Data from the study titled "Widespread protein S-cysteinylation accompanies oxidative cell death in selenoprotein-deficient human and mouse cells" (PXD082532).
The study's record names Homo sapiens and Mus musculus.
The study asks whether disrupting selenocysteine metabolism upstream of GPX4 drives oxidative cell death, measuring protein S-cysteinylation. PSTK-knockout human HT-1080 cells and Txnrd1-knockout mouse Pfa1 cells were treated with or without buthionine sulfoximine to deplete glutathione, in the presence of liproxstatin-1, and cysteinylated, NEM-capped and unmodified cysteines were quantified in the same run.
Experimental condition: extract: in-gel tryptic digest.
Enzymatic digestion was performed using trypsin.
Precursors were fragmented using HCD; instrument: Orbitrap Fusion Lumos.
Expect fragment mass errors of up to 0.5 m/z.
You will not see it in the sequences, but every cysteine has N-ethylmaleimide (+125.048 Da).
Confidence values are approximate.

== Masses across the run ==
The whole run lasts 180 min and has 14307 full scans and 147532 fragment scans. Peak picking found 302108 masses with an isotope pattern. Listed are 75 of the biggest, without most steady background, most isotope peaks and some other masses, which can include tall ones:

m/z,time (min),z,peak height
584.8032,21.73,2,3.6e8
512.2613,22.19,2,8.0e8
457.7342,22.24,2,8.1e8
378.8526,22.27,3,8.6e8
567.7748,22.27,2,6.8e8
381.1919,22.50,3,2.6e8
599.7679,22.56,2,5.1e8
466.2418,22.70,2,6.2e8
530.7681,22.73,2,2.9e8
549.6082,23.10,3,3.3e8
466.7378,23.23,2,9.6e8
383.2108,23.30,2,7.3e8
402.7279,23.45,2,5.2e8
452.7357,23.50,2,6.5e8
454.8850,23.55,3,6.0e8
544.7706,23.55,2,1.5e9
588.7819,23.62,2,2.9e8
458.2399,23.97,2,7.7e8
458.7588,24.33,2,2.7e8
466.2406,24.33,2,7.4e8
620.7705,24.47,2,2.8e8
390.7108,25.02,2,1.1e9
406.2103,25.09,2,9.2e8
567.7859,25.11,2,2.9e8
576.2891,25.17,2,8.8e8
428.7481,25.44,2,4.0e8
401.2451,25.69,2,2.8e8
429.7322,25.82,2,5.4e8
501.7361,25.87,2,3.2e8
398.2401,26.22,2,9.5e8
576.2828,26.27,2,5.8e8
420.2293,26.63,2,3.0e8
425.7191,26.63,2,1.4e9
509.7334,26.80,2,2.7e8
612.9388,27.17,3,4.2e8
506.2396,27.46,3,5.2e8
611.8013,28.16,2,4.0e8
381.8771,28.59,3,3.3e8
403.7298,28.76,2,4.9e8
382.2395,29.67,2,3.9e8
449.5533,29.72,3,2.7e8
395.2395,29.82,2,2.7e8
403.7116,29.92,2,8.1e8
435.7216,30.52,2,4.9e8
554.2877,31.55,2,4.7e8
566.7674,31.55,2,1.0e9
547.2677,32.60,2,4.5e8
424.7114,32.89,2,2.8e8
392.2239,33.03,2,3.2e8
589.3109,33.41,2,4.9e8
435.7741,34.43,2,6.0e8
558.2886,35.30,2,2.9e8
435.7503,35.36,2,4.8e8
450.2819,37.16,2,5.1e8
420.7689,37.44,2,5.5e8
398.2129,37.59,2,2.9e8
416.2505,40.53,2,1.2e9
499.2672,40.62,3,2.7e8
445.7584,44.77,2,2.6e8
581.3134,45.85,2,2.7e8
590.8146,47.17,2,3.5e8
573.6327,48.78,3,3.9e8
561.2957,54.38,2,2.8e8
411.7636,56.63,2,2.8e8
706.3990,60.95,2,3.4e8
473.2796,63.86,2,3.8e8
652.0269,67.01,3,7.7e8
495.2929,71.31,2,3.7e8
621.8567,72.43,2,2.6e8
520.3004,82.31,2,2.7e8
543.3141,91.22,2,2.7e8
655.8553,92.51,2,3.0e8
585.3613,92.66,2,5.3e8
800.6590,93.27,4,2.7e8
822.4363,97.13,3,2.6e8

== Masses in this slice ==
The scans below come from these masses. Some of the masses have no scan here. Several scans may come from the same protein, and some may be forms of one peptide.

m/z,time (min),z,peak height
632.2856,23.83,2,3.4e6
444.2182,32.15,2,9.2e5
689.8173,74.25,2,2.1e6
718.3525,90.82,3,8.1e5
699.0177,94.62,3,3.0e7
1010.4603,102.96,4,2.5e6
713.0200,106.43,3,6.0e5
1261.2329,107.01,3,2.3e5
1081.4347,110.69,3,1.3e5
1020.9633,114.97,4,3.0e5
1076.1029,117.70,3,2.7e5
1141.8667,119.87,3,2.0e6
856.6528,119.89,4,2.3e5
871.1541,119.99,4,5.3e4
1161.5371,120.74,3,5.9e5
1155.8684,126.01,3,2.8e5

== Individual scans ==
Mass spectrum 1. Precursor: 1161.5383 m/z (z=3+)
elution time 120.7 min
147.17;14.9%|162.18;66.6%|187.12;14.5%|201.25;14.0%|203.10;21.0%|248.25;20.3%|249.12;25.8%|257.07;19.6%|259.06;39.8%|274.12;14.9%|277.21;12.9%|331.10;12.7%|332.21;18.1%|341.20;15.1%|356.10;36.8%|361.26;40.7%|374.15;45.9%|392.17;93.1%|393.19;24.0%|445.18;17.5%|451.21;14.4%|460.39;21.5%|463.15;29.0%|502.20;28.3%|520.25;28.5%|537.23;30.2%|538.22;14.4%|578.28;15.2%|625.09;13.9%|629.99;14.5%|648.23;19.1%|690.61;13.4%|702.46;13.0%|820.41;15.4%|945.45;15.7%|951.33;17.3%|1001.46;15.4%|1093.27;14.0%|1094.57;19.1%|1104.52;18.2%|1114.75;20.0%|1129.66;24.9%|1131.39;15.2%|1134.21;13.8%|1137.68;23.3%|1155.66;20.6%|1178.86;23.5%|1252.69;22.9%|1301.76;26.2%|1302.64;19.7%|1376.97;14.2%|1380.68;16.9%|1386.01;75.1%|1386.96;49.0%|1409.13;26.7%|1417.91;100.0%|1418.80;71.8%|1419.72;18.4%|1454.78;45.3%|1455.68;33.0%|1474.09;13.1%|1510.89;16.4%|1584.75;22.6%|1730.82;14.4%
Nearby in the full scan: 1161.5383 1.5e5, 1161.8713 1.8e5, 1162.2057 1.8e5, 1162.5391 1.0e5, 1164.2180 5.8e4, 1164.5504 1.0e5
What each peak is: [(147.17, "y1 +K"), (248.25, "y2 +T"), (361.26, "y3 +L"), (460.39, "y4 +V"), (951.33, "y8"), (1114.75, "y9 +Y"), (1454.78, "y12 +PNE"), (1730.82, "y14 +FE"), (1178.86, "y19^2+"), (1417.91, "y23^2+"), (1155.66, "parent-H2O^3+"), (1455.68, "y12 M+1")]
Assignment: (carb)-FSDAGQPM(ox)SFVLEFHFEPNEYFTNEVLTK - 35%
Source protein: Nucleosome assembly protein 1-like 1 (NAP1L1, P55209, Homo sapiens), if the peptide is right

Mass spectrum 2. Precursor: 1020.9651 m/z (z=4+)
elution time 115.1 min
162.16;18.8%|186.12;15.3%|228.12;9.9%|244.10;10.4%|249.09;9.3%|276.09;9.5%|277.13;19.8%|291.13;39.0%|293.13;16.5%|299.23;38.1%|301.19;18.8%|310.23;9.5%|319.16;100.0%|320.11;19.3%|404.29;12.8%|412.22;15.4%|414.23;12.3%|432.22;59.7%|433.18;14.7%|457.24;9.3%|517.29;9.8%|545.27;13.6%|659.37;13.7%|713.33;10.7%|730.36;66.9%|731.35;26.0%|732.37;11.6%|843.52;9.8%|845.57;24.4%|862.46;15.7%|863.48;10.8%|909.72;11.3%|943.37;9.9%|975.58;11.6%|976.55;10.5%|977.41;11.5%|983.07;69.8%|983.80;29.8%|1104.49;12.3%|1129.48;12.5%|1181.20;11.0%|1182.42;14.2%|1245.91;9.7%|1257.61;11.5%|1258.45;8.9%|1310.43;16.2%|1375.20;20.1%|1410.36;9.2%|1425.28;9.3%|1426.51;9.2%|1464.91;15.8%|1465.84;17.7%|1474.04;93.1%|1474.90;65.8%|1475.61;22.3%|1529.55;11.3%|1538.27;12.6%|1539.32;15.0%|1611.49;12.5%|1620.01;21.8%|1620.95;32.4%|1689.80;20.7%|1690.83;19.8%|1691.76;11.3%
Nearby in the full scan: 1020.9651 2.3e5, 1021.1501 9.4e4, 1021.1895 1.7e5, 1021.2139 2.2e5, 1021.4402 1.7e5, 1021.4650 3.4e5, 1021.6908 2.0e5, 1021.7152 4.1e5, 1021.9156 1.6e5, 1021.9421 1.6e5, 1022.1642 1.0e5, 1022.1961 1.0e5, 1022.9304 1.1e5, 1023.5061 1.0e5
What each peak is: [(276.09, "y2 +EK"), (404.29, "y3 +K"), (517.29, "y4 +L"), (862.46, "y7 +SEE"), (975.58, "y8 +I"), (1104.49, "y9 +E"), (1689.80, "y14"), (909.72, "y15^2+ +K"), (1181.20, "y18^2+ +CEW"), (1245.91, "y19^2+ +E"), (1310.43, "y20^2+ +E"), (1425.28, "y22^2+ +TE"), (1474.04, "y23^2+ +P"), (983.07, "y23^3+"), (1538.27, "y24^2+ +E"), (1620.01, "y25^2+ +Y"), (319.16, "b2 +(ac)-FE"), (432.22, "b3 +I"), (545.27, "b4 +I"), (659.37, "b5 +N"), (730.36, "b6 +A"), (843.52, "b7 +I"), (301.19, "b2-H2O"), (414.23, "b3-H2O"), (713.33, "b6-NH3"), (162.16, "a1"), (291.13, "a2"), (845.57, "y14^2+ or y7-NH3"), (433.18, "b3 M+1"), (731.35, "b6 M+1"), (863.48, "y7 M+1"), (1690.83, "y14 M+1")]
Assignment: (ac)-FEIINAIYEPTEEECEWKPDEEDEISEELKEK - 85%
Source protein: Nucleosome assembly protein 1-like 1 (NAP1L1, P55209, Homo sapiens)

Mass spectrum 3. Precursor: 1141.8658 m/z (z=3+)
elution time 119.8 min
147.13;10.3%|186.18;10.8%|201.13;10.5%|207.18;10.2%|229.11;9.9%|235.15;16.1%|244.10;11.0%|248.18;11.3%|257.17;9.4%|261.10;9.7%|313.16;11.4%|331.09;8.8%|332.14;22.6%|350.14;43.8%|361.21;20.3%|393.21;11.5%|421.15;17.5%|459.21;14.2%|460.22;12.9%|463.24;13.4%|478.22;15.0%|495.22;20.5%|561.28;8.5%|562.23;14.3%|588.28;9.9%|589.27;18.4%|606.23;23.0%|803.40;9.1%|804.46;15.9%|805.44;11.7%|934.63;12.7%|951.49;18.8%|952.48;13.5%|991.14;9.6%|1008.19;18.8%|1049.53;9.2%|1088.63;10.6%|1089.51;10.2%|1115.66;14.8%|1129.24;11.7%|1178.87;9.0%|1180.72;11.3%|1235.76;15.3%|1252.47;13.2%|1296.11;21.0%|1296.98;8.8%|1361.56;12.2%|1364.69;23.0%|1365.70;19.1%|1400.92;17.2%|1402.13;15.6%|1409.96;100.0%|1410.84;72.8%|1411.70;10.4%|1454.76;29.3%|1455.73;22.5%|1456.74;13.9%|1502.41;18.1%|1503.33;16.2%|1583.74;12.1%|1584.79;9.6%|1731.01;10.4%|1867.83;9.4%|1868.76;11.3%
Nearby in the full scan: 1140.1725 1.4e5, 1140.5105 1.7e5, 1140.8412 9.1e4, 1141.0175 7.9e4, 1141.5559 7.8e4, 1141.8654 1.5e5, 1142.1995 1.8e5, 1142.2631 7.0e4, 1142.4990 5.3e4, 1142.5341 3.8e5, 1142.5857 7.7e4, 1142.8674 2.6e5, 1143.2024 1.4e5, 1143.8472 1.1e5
What each peak is: [(147.13, "y1 +K"), (248.18, "y2 +T"), (361.21, "y3 +L"), (804.46, "y7"), (951.49, "y8 +F"), (1454.76, "y12"), (1583.74, "y13 +E"), (1867.83, "y15 +HF"), (934.63, "y15^2+"), (1008.19, "y16^2+ +F"), (1129.24, "y18^2+ +LE"), (1178.87, "y19^2+ +V"), (1296.11, "y21^2+ +SF"), (1409.96, "y23^2+ +PM"), (1502.41, "y25^2+ +GQ"), (235.15, "b2 +FS"), (350.14, "b3 +D"), (421.15, "b4 +A"), (478.22, "b5 +G"), (606.23, "b6 +Q"), (332.14, "b3-H2O"), (588.28, "b6-H2O"), (207.18, "a2"), (393.21, "a4"), (589.27, "y5 or b6-NH3"), (1361.56, "b23^2+ or y22^2+"), (952.48, "y8 M+1"), (1455.73, "y12 M+1"), (1584.79, "y13 M+1"), (1868.76, "y15 M+1")]
Assignment: FSDAGQPMSFVLEFHFEPNEYFTNEVLTK - 99%
Source protein: Nucleosome assembly protein 1-like 1 (NAP1L1, P55209, Homo sapiens)

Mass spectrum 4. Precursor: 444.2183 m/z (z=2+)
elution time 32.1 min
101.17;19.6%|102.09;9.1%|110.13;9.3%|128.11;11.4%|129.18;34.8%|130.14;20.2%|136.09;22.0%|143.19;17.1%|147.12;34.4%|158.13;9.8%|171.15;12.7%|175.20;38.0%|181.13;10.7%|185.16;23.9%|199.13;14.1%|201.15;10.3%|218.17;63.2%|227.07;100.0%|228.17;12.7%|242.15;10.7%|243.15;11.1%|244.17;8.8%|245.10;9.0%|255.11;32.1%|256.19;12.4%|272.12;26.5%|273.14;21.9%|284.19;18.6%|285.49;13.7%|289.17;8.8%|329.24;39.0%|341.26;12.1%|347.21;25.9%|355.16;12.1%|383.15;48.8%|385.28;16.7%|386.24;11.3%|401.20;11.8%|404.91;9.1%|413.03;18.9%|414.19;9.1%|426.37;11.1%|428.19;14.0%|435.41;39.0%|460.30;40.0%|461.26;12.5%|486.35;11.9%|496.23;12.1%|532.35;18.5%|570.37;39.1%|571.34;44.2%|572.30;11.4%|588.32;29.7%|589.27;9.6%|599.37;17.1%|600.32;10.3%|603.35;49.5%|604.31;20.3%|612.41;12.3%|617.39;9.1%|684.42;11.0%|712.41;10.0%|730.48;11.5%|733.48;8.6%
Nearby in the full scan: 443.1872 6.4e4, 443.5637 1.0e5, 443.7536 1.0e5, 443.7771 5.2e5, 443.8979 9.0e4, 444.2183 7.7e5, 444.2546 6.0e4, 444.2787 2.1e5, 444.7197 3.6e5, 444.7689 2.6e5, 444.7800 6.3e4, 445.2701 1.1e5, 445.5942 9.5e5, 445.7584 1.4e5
What each peak is: [(147.12, "y1 +K"), (218.17, "y2 +A"), (347.21, "y3 +E"), (460.30, "y4 +I"), (588.32, "y5 +Q"), (428.19, "b3 +CAQ"), (129.18, "y1-H2O"), (329.24, "y3-H2O"), (272.12, "a2"), (201.15, "a1 or y2-NH3"), (435.41, "parent-H2O^2+"), (461.26, "y4 M+1"), (589.27, "y5 M+1")]
Assignment: CAQIEAK - 95%
Source protein: Nucleosome assembly protein 1-like 1 (NAP1L1, P55209, Homo sapiens)

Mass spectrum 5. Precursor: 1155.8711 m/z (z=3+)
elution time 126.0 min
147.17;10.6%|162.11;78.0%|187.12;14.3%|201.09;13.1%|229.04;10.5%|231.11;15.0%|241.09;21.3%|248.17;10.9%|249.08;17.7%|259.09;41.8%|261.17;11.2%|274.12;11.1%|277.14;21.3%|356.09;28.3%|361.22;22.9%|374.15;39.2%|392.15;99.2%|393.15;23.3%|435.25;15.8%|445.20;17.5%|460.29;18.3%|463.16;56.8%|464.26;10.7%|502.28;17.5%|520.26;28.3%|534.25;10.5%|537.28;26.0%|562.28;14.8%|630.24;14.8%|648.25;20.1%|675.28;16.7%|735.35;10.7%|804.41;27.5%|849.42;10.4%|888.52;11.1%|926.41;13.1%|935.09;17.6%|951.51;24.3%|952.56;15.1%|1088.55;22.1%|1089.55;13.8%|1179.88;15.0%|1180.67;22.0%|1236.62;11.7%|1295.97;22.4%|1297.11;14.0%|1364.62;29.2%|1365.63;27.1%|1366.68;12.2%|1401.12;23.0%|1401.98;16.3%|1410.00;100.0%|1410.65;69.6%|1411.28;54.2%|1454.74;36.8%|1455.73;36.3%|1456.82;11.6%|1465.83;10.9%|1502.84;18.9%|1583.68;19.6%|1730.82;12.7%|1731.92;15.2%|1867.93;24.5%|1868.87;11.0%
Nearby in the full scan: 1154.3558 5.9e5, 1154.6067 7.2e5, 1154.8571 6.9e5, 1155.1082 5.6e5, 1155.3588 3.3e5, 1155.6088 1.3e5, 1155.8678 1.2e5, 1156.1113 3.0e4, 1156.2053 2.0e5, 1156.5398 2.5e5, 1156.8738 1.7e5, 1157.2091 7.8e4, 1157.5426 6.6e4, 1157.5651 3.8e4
Relative to scan 3, this peptide measures about 42.02 Da heavier. The peaks in common include scan 3's y3, y7, y8, y12, y13, y15, y21^2+ and y23^2+. Shifted by that mass: that scan's b2 to 277.14, b3 to 392.15, b4 to 463.16, b5 to 520.26, b6 to 648.25.
What each peak is: [(147.17, "y1 +K"), (248.17, "y2 +T"), (361.22, "y3 +L"), (460.29, "y4 +V"), (804.41, "y7 +TNE"), (951.51, "y8 +F"), (1454.74, "y12"), (1583.68, "y13 +E"), (1730.82, "y14 +F"), (1867.93, "y15 +H"), (1295.97, "y21^2+"), (1410.00, "y23^2+ +PM"), (277.14, "b2 +(ac)-FS"), (392.15, "b3 +D"), (463.16, "b4 +A"), (520.26, "b5 +G"), (648.25, "b6 +Q"), (259.09, "b2-H2O"), (374.15, "b3-H2O"), (445.20, "b4-H2O"), (502.28, "b5-H2O"), (630.24, "b6-H2O"), (162.11, "a1"), (249.08, "a2"), (231.11, "y2-NH3 or y4^2+"), (1401.12, "y23-NH3^2+ or y23-H2O^2+"), (393.15, "b3 M+1"), (464.26, "b4 M+1"), (952.56, "y8 M+1"), (1455.73, "y12 M+1"), (1731.92, "y14 M+1"), (1868.87, "y15 M+1")]
Assignment: (ac)-FSDAGQPMSFVLEFHFEPNEYFTNEVLTK - 90%
Source protein: Nucleosome assembly protein 1-like 1 (NAP1L1, P55209, Homo sapiens)

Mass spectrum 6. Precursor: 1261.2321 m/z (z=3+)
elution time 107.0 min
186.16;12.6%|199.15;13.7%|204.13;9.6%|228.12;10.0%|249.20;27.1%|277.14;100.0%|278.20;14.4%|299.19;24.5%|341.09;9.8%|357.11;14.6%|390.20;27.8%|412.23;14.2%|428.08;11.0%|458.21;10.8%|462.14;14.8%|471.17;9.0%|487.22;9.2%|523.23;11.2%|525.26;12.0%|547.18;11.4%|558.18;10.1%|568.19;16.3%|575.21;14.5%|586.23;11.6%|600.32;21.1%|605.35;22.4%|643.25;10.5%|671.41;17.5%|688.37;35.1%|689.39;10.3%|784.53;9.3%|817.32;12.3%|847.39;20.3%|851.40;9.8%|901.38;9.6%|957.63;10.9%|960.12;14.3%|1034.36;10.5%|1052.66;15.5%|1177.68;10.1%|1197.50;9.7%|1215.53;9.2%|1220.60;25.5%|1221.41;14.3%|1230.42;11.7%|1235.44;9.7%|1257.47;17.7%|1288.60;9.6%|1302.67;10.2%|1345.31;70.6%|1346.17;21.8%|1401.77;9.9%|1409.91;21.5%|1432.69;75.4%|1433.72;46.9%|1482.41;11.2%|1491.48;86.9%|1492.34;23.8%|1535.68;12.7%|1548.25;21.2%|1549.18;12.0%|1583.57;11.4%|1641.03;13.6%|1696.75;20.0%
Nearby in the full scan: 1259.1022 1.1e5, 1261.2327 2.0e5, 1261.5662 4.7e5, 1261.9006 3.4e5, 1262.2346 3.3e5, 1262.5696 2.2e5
What each peak is: [(605.35, "y5"), (847.39, "y7 +EI"), (1220.60, "y10 +EED"), (1432.69, "y12 +PD"), (1052.66, "y16^2+"), (1345.31, "y21^2+"), (1409.91, "y22^2+ +E"), (1491.48, "y23^2+ +Y"), (1583.57, "y25^2+ +AI"), (1696.75, "y27^2+ +IN"), (277.14, "b2 +FE"), (390.20, "b3 +I"), (688.37, "b6 +INA"), (600.32, "b5-NH3"), (671.41, "b6-NH3"), (784.53, "b7-NH3"), (1401.77, "b22-H2O^2+"), (249.20, "a2"), (1215.53, "b19-NH3^2+ or b19-H2O^2+"), (689.39, "b6 M+1"), (1221.41, "y10 M+1"), (1433.72, "y12 M+1")]
Assignment: FEIINAIYEPTEEECEWKPDEEDEISEELK - 90%
Source protein: Nucleosome assembly protein 1-like 1 (NAP1L1, P55209, Homo sapiens)

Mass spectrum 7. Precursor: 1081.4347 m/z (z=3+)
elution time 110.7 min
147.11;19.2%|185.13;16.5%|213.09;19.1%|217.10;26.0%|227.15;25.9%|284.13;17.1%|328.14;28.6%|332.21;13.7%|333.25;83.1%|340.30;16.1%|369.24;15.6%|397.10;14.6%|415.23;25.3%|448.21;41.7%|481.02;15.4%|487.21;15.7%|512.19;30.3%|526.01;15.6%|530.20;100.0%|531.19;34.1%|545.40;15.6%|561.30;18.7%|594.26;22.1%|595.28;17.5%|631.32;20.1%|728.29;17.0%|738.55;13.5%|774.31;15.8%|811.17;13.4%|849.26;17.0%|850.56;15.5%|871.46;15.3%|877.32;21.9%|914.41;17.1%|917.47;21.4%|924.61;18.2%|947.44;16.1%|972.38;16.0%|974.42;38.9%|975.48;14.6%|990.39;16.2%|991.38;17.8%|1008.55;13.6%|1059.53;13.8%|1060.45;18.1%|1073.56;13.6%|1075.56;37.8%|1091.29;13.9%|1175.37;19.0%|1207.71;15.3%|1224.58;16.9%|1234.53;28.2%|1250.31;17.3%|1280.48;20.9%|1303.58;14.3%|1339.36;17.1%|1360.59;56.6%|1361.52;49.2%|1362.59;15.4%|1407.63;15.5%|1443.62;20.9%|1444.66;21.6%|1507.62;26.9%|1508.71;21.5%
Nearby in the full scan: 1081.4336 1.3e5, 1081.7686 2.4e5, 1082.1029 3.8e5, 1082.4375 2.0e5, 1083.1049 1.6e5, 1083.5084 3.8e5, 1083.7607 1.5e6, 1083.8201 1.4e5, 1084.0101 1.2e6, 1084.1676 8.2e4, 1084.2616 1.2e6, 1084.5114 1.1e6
What each peak is: [(147.11, "y1 +K"), (333.25, "y2 +W"), (448.21, "y3 +D"), (561.30, "y4 +I"), (917.47, "y6 +CQ"), (974.42, "y7 +G"), (1303.58, "y9 +CT"), (1360.59, "y10 +G"), (1507.62, "y11 +M(ox)"), (1407.63, "y23^2+"), (217.10, "b2 +SE"), (631.32, "b6"), (990.39, "b9 +DPF"), (1224.58, "b11 +SF"), (728.29, "b7-H2O"), (972.38, "b9-H2O"), (738.55, "b14-H2O^2+"), (975.48, "y7 M+1"), (1361.52, "y10 M+1"), (1508.71, "y11 M+1")]
Assignment: SEPDDSDPFSFDGPEIM(ox)GCTGCQIDWK - 99%
Source protein: Nucleosome assembly protein 1-like 1 (NAP1L1, P55209, Homo sapiens)

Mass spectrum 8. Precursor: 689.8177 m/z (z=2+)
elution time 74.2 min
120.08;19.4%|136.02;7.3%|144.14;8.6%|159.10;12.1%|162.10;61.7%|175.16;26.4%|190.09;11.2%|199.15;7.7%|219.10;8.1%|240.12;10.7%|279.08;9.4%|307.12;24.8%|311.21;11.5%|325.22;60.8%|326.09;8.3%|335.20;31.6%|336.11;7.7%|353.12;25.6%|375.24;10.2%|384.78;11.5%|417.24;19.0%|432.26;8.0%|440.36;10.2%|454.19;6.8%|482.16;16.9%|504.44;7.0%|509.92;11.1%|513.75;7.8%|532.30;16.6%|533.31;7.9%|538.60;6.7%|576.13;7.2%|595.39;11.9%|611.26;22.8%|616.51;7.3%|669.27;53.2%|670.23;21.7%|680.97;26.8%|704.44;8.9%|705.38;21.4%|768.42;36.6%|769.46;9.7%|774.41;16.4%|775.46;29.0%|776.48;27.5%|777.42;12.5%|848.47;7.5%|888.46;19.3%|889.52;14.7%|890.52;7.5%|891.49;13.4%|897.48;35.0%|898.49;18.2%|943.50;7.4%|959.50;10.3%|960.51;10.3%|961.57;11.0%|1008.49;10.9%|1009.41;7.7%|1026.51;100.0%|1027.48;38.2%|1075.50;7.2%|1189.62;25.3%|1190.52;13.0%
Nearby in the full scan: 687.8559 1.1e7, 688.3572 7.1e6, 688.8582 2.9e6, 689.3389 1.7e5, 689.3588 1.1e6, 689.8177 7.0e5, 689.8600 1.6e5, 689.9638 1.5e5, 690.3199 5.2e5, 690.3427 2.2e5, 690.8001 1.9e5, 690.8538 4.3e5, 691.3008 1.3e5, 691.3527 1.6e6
What each peak is: [(175.16, "y1 +R"), (417.24, "y3 +LE"), (532.30, "y4 +D"), (669.27, "y5 +H"), (768.42, "y6 +V"), (384.78, "y6^2+"), (897.48, "y7 +E"), (1026.51, "y8 +E"), (513.75, "y8^2+"), (1189.62, "y9 +Y"), (595.39, "y9^2+"), (190.09, "b1 +(ac)-F"), (353.12, "b2 +Y"), (482.16, "b3 +E"), (611.26, "b4 +E"), (1075.50, "b8"), (440.36, "y7-H2O^2+"), (1008.49, "y8-H2O"), (162.10, "a1"), (325.22, "a2"), (454.19, "a3"), (335.20, "b2-H2O or y5^2+"), (680.97, "parent-H2O^2+"), (120.08, "F immonium"), (136.02, "Y immonium"), (533.31, "y4 M+1"), (670.23, "y5 M+1"), (769.46, "y6 M+1"), (898.49, "y7 M+1"), (1027.48, "y8 M+1"), (1190.52, "y9 M+1")]
Assignment: (ac)-FYEEVHDLER - 75%
Source protein: Nucleosome assembly protein 1-like 1 (NAP1L1, P55209, Homo sapiens) (or a close relative), if the peptide is right

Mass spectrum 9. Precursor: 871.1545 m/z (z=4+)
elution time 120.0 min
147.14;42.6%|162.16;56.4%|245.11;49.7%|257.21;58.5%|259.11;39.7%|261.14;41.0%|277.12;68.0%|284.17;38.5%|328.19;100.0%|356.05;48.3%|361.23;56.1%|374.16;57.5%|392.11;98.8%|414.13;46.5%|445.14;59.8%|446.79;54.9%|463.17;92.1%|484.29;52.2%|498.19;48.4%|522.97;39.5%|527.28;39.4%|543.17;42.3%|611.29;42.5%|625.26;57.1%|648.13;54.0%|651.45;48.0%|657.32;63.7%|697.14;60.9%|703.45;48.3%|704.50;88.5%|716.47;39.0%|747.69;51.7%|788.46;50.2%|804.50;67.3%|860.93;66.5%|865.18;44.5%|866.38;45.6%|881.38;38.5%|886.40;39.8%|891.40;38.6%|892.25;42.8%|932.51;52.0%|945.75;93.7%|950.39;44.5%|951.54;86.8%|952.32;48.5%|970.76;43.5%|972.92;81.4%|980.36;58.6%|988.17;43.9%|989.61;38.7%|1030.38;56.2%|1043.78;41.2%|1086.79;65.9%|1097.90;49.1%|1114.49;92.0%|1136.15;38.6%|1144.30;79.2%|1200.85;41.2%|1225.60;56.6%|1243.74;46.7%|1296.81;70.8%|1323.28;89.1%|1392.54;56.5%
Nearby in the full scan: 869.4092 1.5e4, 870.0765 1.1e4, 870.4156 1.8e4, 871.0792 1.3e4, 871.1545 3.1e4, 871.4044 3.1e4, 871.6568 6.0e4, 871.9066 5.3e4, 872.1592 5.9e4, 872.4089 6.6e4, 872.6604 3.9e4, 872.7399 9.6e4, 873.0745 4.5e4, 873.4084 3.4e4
Against scan 5, the neutral mass is about 16.00 Da heavier. Recurring here: scan 5's b2, b3, b4, y1, y3, y7 and y8.
What each peak is: [(147.14, "y1 +K"), (361.23, "y3 +LT"), (703.45, "y6 +NEV"), (804.50, "y7 +T"), (951.54, "y8 +F"), (1114.49, "y9 +Y"), (1243.74, "y10 +E"), (866.38, "y14^2+"), (945.75, "y23^3+"), (277.12, "b2 +(ac)-FS"), (392.11, "b3 +D"), (463.17, "b4 +A"), (892.25, "b8"), (1225.60, "b11 +SFV"), (950.39, "b16^2+"), (259.11, "b2-H2O"), (374.16, "b3-H2O"), (445.14, "b4-H2O"), (162.16, "a1")]
Assignment: (ac)-FSDAGQPM(ox)SFVLEFHFEPNEYFTNEVLTK - 90%
Source protein: Nucleosome assembly protein 1-like 1 (NAP1L1, P55209, Homo sapiens)

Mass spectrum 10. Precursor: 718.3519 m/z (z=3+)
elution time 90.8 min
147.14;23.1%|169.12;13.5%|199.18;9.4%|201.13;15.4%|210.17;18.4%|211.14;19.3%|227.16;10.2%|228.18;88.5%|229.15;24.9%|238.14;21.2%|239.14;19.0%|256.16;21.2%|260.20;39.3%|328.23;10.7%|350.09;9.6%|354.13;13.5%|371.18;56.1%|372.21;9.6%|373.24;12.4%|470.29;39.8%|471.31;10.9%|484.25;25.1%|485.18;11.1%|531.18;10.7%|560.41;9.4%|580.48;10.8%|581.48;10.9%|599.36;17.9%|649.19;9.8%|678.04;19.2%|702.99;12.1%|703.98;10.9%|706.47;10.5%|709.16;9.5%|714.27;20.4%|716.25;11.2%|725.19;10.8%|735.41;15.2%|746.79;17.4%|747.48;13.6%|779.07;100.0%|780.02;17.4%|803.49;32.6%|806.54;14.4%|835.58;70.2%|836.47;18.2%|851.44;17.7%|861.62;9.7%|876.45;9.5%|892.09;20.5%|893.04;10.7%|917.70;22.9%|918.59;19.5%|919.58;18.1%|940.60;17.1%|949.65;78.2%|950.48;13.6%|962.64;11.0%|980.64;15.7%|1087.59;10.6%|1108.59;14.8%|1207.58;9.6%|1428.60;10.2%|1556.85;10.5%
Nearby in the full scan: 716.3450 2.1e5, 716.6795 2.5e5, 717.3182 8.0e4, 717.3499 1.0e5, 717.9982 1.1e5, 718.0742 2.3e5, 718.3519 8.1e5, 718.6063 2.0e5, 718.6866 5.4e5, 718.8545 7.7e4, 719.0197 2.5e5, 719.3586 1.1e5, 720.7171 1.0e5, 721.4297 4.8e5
What each peak is: [(147.14, "y1 +K"), (260.20, "y2 +L"), (373.24, "y3 +I"), (470.29, "y4 +P"), (599.36, "y5 +E"), (714.27, "y6 +D"), (851.44, "y7 +H"), (980.64, "y8 +E"), (1108.59, "y9 +Q"), (1207.58, "y10 +V"), (678.04, "y11^2+ +M(ox)"), (735.41, "y12^2+ +D"), (1556.85, "y13 +S"), (779.07, "y13^2+"), (835.58, "y14^2+ +L"), (892.09, "y15^2+ +L"), (949.65, "y16^2+ +D"), (256.16, "b2 +(ac)-NV"), (371.18, "b3 +D"), (484.25, "b4 +L"), (940.60, "y16-H2O^2+"), (238.14, "b2-H2O"), (354.13, "b3-NH3"), (228.18, "a2"), (372.21, "b3 M+1"), (471.31, "y4 M+1"), (485.18, "b4 M+1")]
Assignment: (ac)-NVDLLSDM(ox)VQEHDEPILK - 55%
Source protein: Nucleosome assembly protein 1-like 1 (NAP1L1, P55209, Homo sapiens), if the peptide is right

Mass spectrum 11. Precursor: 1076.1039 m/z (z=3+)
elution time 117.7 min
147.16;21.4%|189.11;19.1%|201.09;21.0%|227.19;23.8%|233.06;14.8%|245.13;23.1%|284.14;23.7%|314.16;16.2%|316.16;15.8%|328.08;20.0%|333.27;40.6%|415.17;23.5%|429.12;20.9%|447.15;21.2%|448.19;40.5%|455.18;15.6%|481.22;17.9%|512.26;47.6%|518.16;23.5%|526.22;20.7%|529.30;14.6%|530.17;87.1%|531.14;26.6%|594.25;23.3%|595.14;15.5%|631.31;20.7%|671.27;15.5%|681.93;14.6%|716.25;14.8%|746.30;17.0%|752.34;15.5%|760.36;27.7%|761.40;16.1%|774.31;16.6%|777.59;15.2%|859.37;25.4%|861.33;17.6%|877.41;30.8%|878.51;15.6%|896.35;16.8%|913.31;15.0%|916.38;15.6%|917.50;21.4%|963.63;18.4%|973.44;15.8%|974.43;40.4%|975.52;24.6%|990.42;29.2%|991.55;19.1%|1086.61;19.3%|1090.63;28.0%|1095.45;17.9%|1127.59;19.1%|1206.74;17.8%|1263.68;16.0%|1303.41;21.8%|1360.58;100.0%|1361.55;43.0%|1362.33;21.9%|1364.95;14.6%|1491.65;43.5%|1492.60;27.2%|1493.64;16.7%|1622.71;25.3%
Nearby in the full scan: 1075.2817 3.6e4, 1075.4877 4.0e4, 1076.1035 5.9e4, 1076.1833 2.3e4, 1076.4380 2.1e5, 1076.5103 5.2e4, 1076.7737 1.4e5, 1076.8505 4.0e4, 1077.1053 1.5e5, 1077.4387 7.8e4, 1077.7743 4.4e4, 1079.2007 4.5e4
Relative to scan 7, this peptide measures about 15.99 Da lighter. Shared peaks include scan 7's b6, b9, y1, y2, y3, y6, y7 and y10. Moved by the same mass: scan 7's y11 to 1491.65.
What each peak is: [(147.16, "y1 +K"), (333.27, "y2 +W"), (448.19, "y3 +D"), (917.50, "y6 +CQI"), (974.43, "y7 +G"), (1360.58, "y10 +GCT"), (1491.65, "y11 +M"), (916.38, "y14^2+ +PEI"), (314.16, "b3 +SEP"), (429.12, "b4 +D"), (631.31, "b6 +DS"), (746.30, "b7 +D"), (990.42, "b9 +PF"), (1622.71, "b15"), (526.22, "b5-H2O"), (189.11, "a2"), (316.16, "y2-NH3 or b6^2+"), (975.52, "y7 M+1"), (991.55, "b9 M+1"), (1361.55, "y10 M+1"), (1492.60, "y11 M+1")]
Assignment: SEPDDSDPFSFDGPEIMGCTGCQIDWK - 99%
Source protein: Nucleosome assembly protein 1-like 1 (NAP1L1, P55209, Homo sapiens)

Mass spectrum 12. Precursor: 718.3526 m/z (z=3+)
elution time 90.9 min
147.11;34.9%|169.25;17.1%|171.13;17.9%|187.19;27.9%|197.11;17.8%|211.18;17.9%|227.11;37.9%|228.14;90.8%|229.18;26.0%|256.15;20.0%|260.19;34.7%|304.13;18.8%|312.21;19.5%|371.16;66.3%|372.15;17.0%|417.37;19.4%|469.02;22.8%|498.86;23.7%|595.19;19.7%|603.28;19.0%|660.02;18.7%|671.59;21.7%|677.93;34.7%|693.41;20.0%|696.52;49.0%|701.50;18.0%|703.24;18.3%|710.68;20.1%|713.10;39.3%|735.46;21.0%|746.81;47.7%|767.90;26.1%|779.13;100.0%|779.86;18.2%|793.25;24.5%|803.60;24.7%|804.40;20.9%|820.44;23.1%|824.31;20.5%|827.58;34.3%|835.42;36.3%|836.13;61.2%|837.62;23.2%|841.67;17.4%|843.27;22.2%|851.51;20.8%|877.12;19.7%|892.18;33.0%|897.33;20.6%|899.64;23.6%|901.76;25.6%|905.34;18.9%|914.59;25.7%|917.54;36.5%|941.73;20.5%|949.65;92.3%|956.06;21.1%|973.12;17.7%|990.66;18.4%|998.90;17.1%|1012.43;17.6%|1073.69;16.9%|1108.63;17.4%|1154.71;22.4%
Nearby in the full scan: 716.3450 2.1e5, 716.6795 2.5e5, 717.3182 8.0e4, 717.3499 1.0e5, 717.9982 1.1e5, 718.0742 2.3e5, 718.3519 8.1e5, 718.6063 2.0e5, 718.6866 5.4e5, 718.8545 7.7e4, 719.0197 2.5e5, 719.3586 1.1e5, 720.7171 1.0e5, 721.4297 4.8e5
What each peak is: [(147.11, "y1 +K"), (260.19, "y2 +L"), (187.19, "y3^2+ +I"), (851.51, "y7"), (1108.63, "y9 +QE"), (677.93, "y11^2+ +M(ox)V"), (735.46, "y12^2+ +D"), (779.13, "y13^2+ +S"), (835.42, "y14^2+ +L"), (892.18, "y15^2+ +L"), (949.65, "y16^2+ +D"), (998.90, "y17^2+ +V"), (256.15, "b2 +(ac)-NV"), (371.16, "b3 +D"), (228.14, "a2"), (595.19, "y15^3+ or y10-H2O^2+"), (372.15, "b3 M+1")]
Assignment: (ac)-NVDLLSDM(ox)VQEHDEPILK - 85%
Source protein: Nucleosome assembly protein 1-like 1 (NAP1L1, P55209, Homo sapiens)

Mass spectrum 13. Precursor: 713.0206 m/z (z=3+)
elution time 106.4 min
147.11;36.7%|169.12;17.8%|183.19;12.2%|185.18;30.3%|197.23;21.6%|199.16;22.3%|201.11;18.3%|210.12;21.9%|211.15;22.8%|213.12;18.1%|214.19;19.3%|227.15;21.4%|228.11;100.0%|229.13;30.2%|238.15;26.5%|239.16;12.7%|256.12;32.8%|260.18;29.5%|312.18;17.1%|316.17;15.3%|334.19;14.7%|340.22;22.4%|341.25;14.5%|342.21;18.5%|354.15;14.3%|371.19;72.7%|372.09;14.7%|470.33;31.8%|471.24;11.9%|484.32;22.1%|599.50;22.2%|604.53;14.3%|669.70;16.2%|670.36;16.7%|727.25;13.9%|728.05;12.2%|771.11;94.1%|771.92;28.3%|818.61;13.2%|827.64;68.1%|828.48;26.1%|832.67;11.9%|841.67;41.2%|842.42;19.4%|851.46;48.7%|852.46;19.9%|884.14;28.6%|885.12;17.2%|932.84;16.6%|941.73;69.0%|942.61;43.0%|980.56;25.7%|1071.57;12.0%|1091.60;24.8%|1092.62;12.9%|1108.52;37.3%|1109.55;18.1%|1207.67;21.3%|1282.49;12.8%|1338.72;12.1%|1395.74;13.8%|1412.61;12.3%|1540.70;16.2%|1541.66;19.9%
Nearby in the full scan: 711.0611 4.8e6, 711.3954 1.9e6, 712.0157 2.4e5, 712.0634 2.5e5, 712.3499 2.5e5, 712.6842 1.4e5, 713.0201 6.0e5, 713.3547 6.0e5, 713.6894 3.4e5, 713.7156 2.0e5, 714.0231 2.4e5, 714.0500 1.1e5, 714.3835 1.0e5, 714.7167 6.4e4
Relative to scan 12, this peptide measures about 16.00 Da lighter. The peaks in common include that scan's b2, b3, y1, y2, y7 and y9. Moved by the same mass, divided by the ion's charge: that scan's y11^2+ to 669.70, y12^2+ to 727.25, y13^2+ to 771.11, y14^2+ to 827.64, y15^2+ to 884.14.
What each peak is: [(147.11, "y1 +K"), (260.18, "y2 +L"), (470.33, "y4 +PI"), (599.50, "y5 +E"), (851.46, "y7 +HD"), (980.56, "y8 +E"), (1108.52, "y9 +Q"), (1207.67, "y10 +V"), (604.53, "y10^2+"), (1338.72, "y11 +M"), (669.70, "y11^2+"), (727.25, "y12^2+ +D"), (1540.70, "y13 +S"), (771.11, "y13^2+"), (827.64, "y14^2+ +L"), (884.14, "y15^2+ +L"), (941.73, "y16^2+ +D"), (256.12, "b2 +(ac)-NV"), (371.19, "b3 +D"), (484.32, "b4 +L"), (818.61, "y14-H2O^2+"), (238.15, "b2-H2O"), (354.15, "b3-NH3"), (228.11, "a2"), (372.09, "b3 M+1"), (471.24, "y4 M+1"), (852.46, "y7 M+1"), (1109.55, "y9 M+1")]
Assignment: (ac)-NVDLLSDMVQEHDEPILK - 60%
Source protein: Nucleosome assembly protein 1-like 1 (NAP1L1, P55209, Homo sapiens), if the peptide is right

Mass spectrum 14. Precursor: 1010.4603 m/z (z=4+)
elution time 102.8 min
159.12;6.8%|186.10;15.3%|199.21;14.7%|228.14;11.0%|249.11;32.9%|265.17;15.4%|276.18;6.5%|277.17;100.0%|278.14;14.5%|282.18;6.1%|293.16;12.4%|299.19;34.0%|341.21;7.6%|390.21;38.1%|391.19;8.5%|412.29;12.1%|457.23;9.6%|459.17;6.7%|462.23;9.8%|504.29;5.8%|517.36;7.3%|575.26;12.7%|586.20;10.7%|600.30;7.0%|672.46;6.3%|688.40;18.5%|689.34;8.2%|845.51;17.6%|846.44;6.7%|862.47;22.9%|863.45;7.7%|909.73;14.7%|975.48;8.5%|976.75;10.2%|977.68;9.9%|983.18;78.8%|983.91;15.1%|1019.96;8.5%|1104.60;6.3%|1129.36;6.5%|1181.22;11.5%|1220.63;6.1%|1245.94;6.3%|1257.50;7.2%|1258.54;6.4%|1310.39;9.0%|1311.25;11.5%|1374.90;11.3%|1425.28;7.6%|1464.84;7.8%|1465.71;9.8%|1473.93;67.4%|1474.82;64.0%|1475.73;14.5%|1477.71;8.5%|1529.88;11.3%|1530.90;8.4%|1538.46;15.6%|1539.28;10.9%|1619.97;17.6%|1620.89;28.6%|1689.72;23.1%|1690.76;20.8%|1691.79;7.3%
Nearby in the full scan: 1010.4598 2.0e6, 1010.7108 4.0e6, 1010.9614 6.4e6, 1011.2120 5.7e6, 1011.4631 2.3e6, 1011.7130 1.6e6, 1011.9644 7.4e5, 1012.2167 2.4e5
Relative to scan 2, the neutral mass is about 42.02 Da lighter. The peaks in common include that scan's y18^2+, y19^2+, y20^2+, y22^2+, y23^2+, y23^3+, y24^2+ and y25^2+. Moved by the same mass: that scan's b2 to 277.17, b3 to 390.21, b6 to 688.40.
What each peak is: [(276.18, "y2 +EK"), (517.36, "y4 +LK"), (862.47, "y7 +SEE"), (975.48, "y8 +I"), (1104.60, "y9 +E"), (1477.71, "y12 +EED"), (1689.72, "y14 +PD"), (909.73, "y15^2+ +K"), (1181.22, "y18^2+ +CEW"), (1245.94, "y19^2+ +E"), (1310.39, "y20^2+ +E"), (1374.90, "y21^2+ +E"), (1425.28, "y22^2+ +T"), (1473.93, "y23^2+ +P"), (983.18, "y23^3+"), (1538.46, "y24^2+ +E"), (1619.97, "y25^2+ +Y"), (277.17, "b2 +FE"), (390.21, "b3 +I"), (688.40, "b6 +INA"), (1464.84, "y23-H2O^2+"), (600.30, "b5-NH3"), (249.11, "a2"), (845.51, "y14^2+ or y7-NH3"), (159.12, "W immonium"), (391.19, "b3 M+1"), (689.34, "b6 M+1"), (863.45, "y7 M+1"), (1690.76, "y14 M+1")]
Assignment: FEIINAIYEPTEEECEWKPDEEDEISEELKEK - 99%
Source protein: Nucleosome assembly protein 1-like 1 (NAP1L1, P55209, Homo sapiens)

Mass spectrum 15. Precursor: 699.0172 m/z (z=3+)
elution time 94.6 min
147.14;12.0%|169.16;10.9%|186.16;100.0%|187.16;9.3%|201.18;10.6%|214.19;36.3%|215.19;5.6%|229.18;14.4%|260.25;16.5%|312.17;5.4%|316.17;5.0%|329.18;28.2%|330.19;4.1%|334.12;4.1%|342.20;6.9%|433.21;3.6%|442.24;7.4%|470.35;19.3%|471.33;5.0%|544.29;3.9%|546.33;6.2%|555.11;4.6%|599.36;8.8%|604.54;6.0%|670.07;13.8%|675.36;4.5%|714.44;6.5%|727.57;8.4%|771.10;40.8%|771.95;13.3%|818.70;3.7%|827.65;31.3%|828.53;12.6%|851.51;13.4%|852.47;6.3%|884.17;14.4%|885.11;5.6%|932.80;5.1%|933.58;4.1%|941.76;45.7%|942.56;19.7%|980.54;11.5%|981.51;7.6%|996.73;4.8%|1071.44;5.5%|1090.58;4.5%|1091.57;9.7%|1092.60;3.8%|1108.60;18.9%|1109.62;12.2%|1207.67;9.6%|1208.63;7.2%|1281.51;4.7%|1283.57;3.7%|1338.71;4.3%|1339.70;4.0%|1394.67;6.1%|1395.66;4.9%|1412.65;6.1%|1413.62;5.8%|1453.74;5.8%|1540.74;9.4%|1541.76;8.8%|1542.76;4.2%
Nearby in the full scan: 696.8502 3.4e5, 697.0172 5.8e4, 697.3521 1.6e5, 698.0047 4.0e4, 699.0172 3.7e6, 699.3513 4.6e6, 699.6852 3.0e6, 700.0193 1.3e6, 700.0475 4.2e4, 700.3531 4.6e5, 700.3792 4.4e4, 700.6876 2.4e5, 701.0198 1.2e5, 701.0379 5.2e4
Against scan 12, the neutral mass is about 58.01 Da lighter. Shared peaks include that scan's y1, y2, y7 and y9.
What each peak is: [(147.14, "y1 +K"), (260.25, "y2 +L"), (470.35, "y4 +PI"), (599.36, "y5 +E"), (714.44, "y6 +D"), (851.51, "y7 +H"), (980.54, "y8 +E"), (1108.60, "y9 +Q"), (555.11, "y9^2+"), (1207.67, "y10 +V"), (604.54, "y10^2+"), (1338.71, "y11 +M"), (670.07, "y11^2+"), (1453.74, "y12 +D"), (727.57, "y12^2+"), (1540.74, "y13 +S"), (771.10, "y13^2+"), (827.65, "y14^2+ +L"), (884.17, "y15^2+ +L"), (941.76, "y16^2+ +D"), (214.19, "b2 +NV"), (329.18, "b3 +D"), (442.24, "b4 +L"), (1090.58, "y9-H2O"), (1091.57, "y9-NH3"), (312.17, "b3-NH3"), (186.16, "a2"), (471.33, "y4 M+1"), (852.47, "y7 M+1"), (981.51, "y8 M+1"), (1092.60, "y9-NH3 M+1"), (1109.62, "y9 M+1"), (1208.63, "y10 M+1"), (1339.70, "y11 M+1"), (1541.76, "y13 M+1")]
Assignment: NVDLLSDMVQEHDEPILK - 99%
Source protein: Nucleosome assembly protein 1-like 1 (NAP1L1, P55209, Homo sapiens)

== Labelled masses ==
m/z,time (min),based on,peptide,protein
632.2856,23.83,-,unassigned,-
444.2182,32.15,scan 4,CAQIEAK,NAP1L1
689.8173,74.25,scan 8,(ac)-FYEEVHDLER (uncertain),"NAP1L1 (or a close relative), if the peptide is right"
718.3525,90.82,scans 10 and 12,(ac)-NVDLLSDM(ox)VQEHDEPILK,NAP1L1
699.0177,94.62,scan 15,NVDLLSDMVQEHDEPILK,NAP1L1
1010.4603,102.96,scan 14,FEIINAIYEPTEEECEWKPDEEDEISEELKEK,NAP1L1
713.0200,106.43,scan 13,(ac)-NVDLLSDMVQEHDEPILK (uncertain),"NAP1L1, if the peptide is right"
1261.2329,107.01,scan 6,FEIINAIYEPTEEECEWKPDEEDEISEELK,NAP1L1
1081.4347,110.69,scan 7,SEPDDSDPFSFDGPEIM(ox)GCTGCQIDWK,NAP1L1
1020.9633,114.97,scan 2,(ac)-FEIINAIYEPTEEECEWKPDEEDEISEELKEK,NAP1L1
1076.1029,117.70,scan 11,SEPDDSDPFSFDGPEIMGCTGCQIDWK,NAP1L1
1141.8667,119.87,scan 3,FSDAGQPMSFVLEFHFEPNEYFTNEVLTK,NAP1L1
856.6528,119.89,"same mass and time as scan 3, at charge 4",FSDAGQPMSFVLEFHFEPNEYFTNEVLTK,NAP1L1
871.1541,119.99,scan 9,(ac)-FSDAGQPM(ox)SFVLEFHFEPNEYFTNEVLTK,NAP1L1
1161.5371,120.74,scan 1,(carb)-FSDAGQPM(ox)SFVLEFHFEPNEYFTNEVLTK (only a guess),"NAP1L1, if the peptide is right"
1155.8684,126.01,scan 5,(ac)-FSDAGQPMSFVLEFHFEPNEYFTNEVLTK,NAP1L1

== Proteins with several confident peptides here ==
- Scans 2, 3, 4, 5, 6, 7, 9, 11, 12, 14 and 15: 6 peptides of Nucleosome assembly protein 1-like 1 (NAP1L1, P55209, Homo sapiens). These scans cover residues 88-94, 118-149, 177-194, 203-231 and 237-263 of its 391 residues. Scans 1, 8, 10 and 13 may belong here too.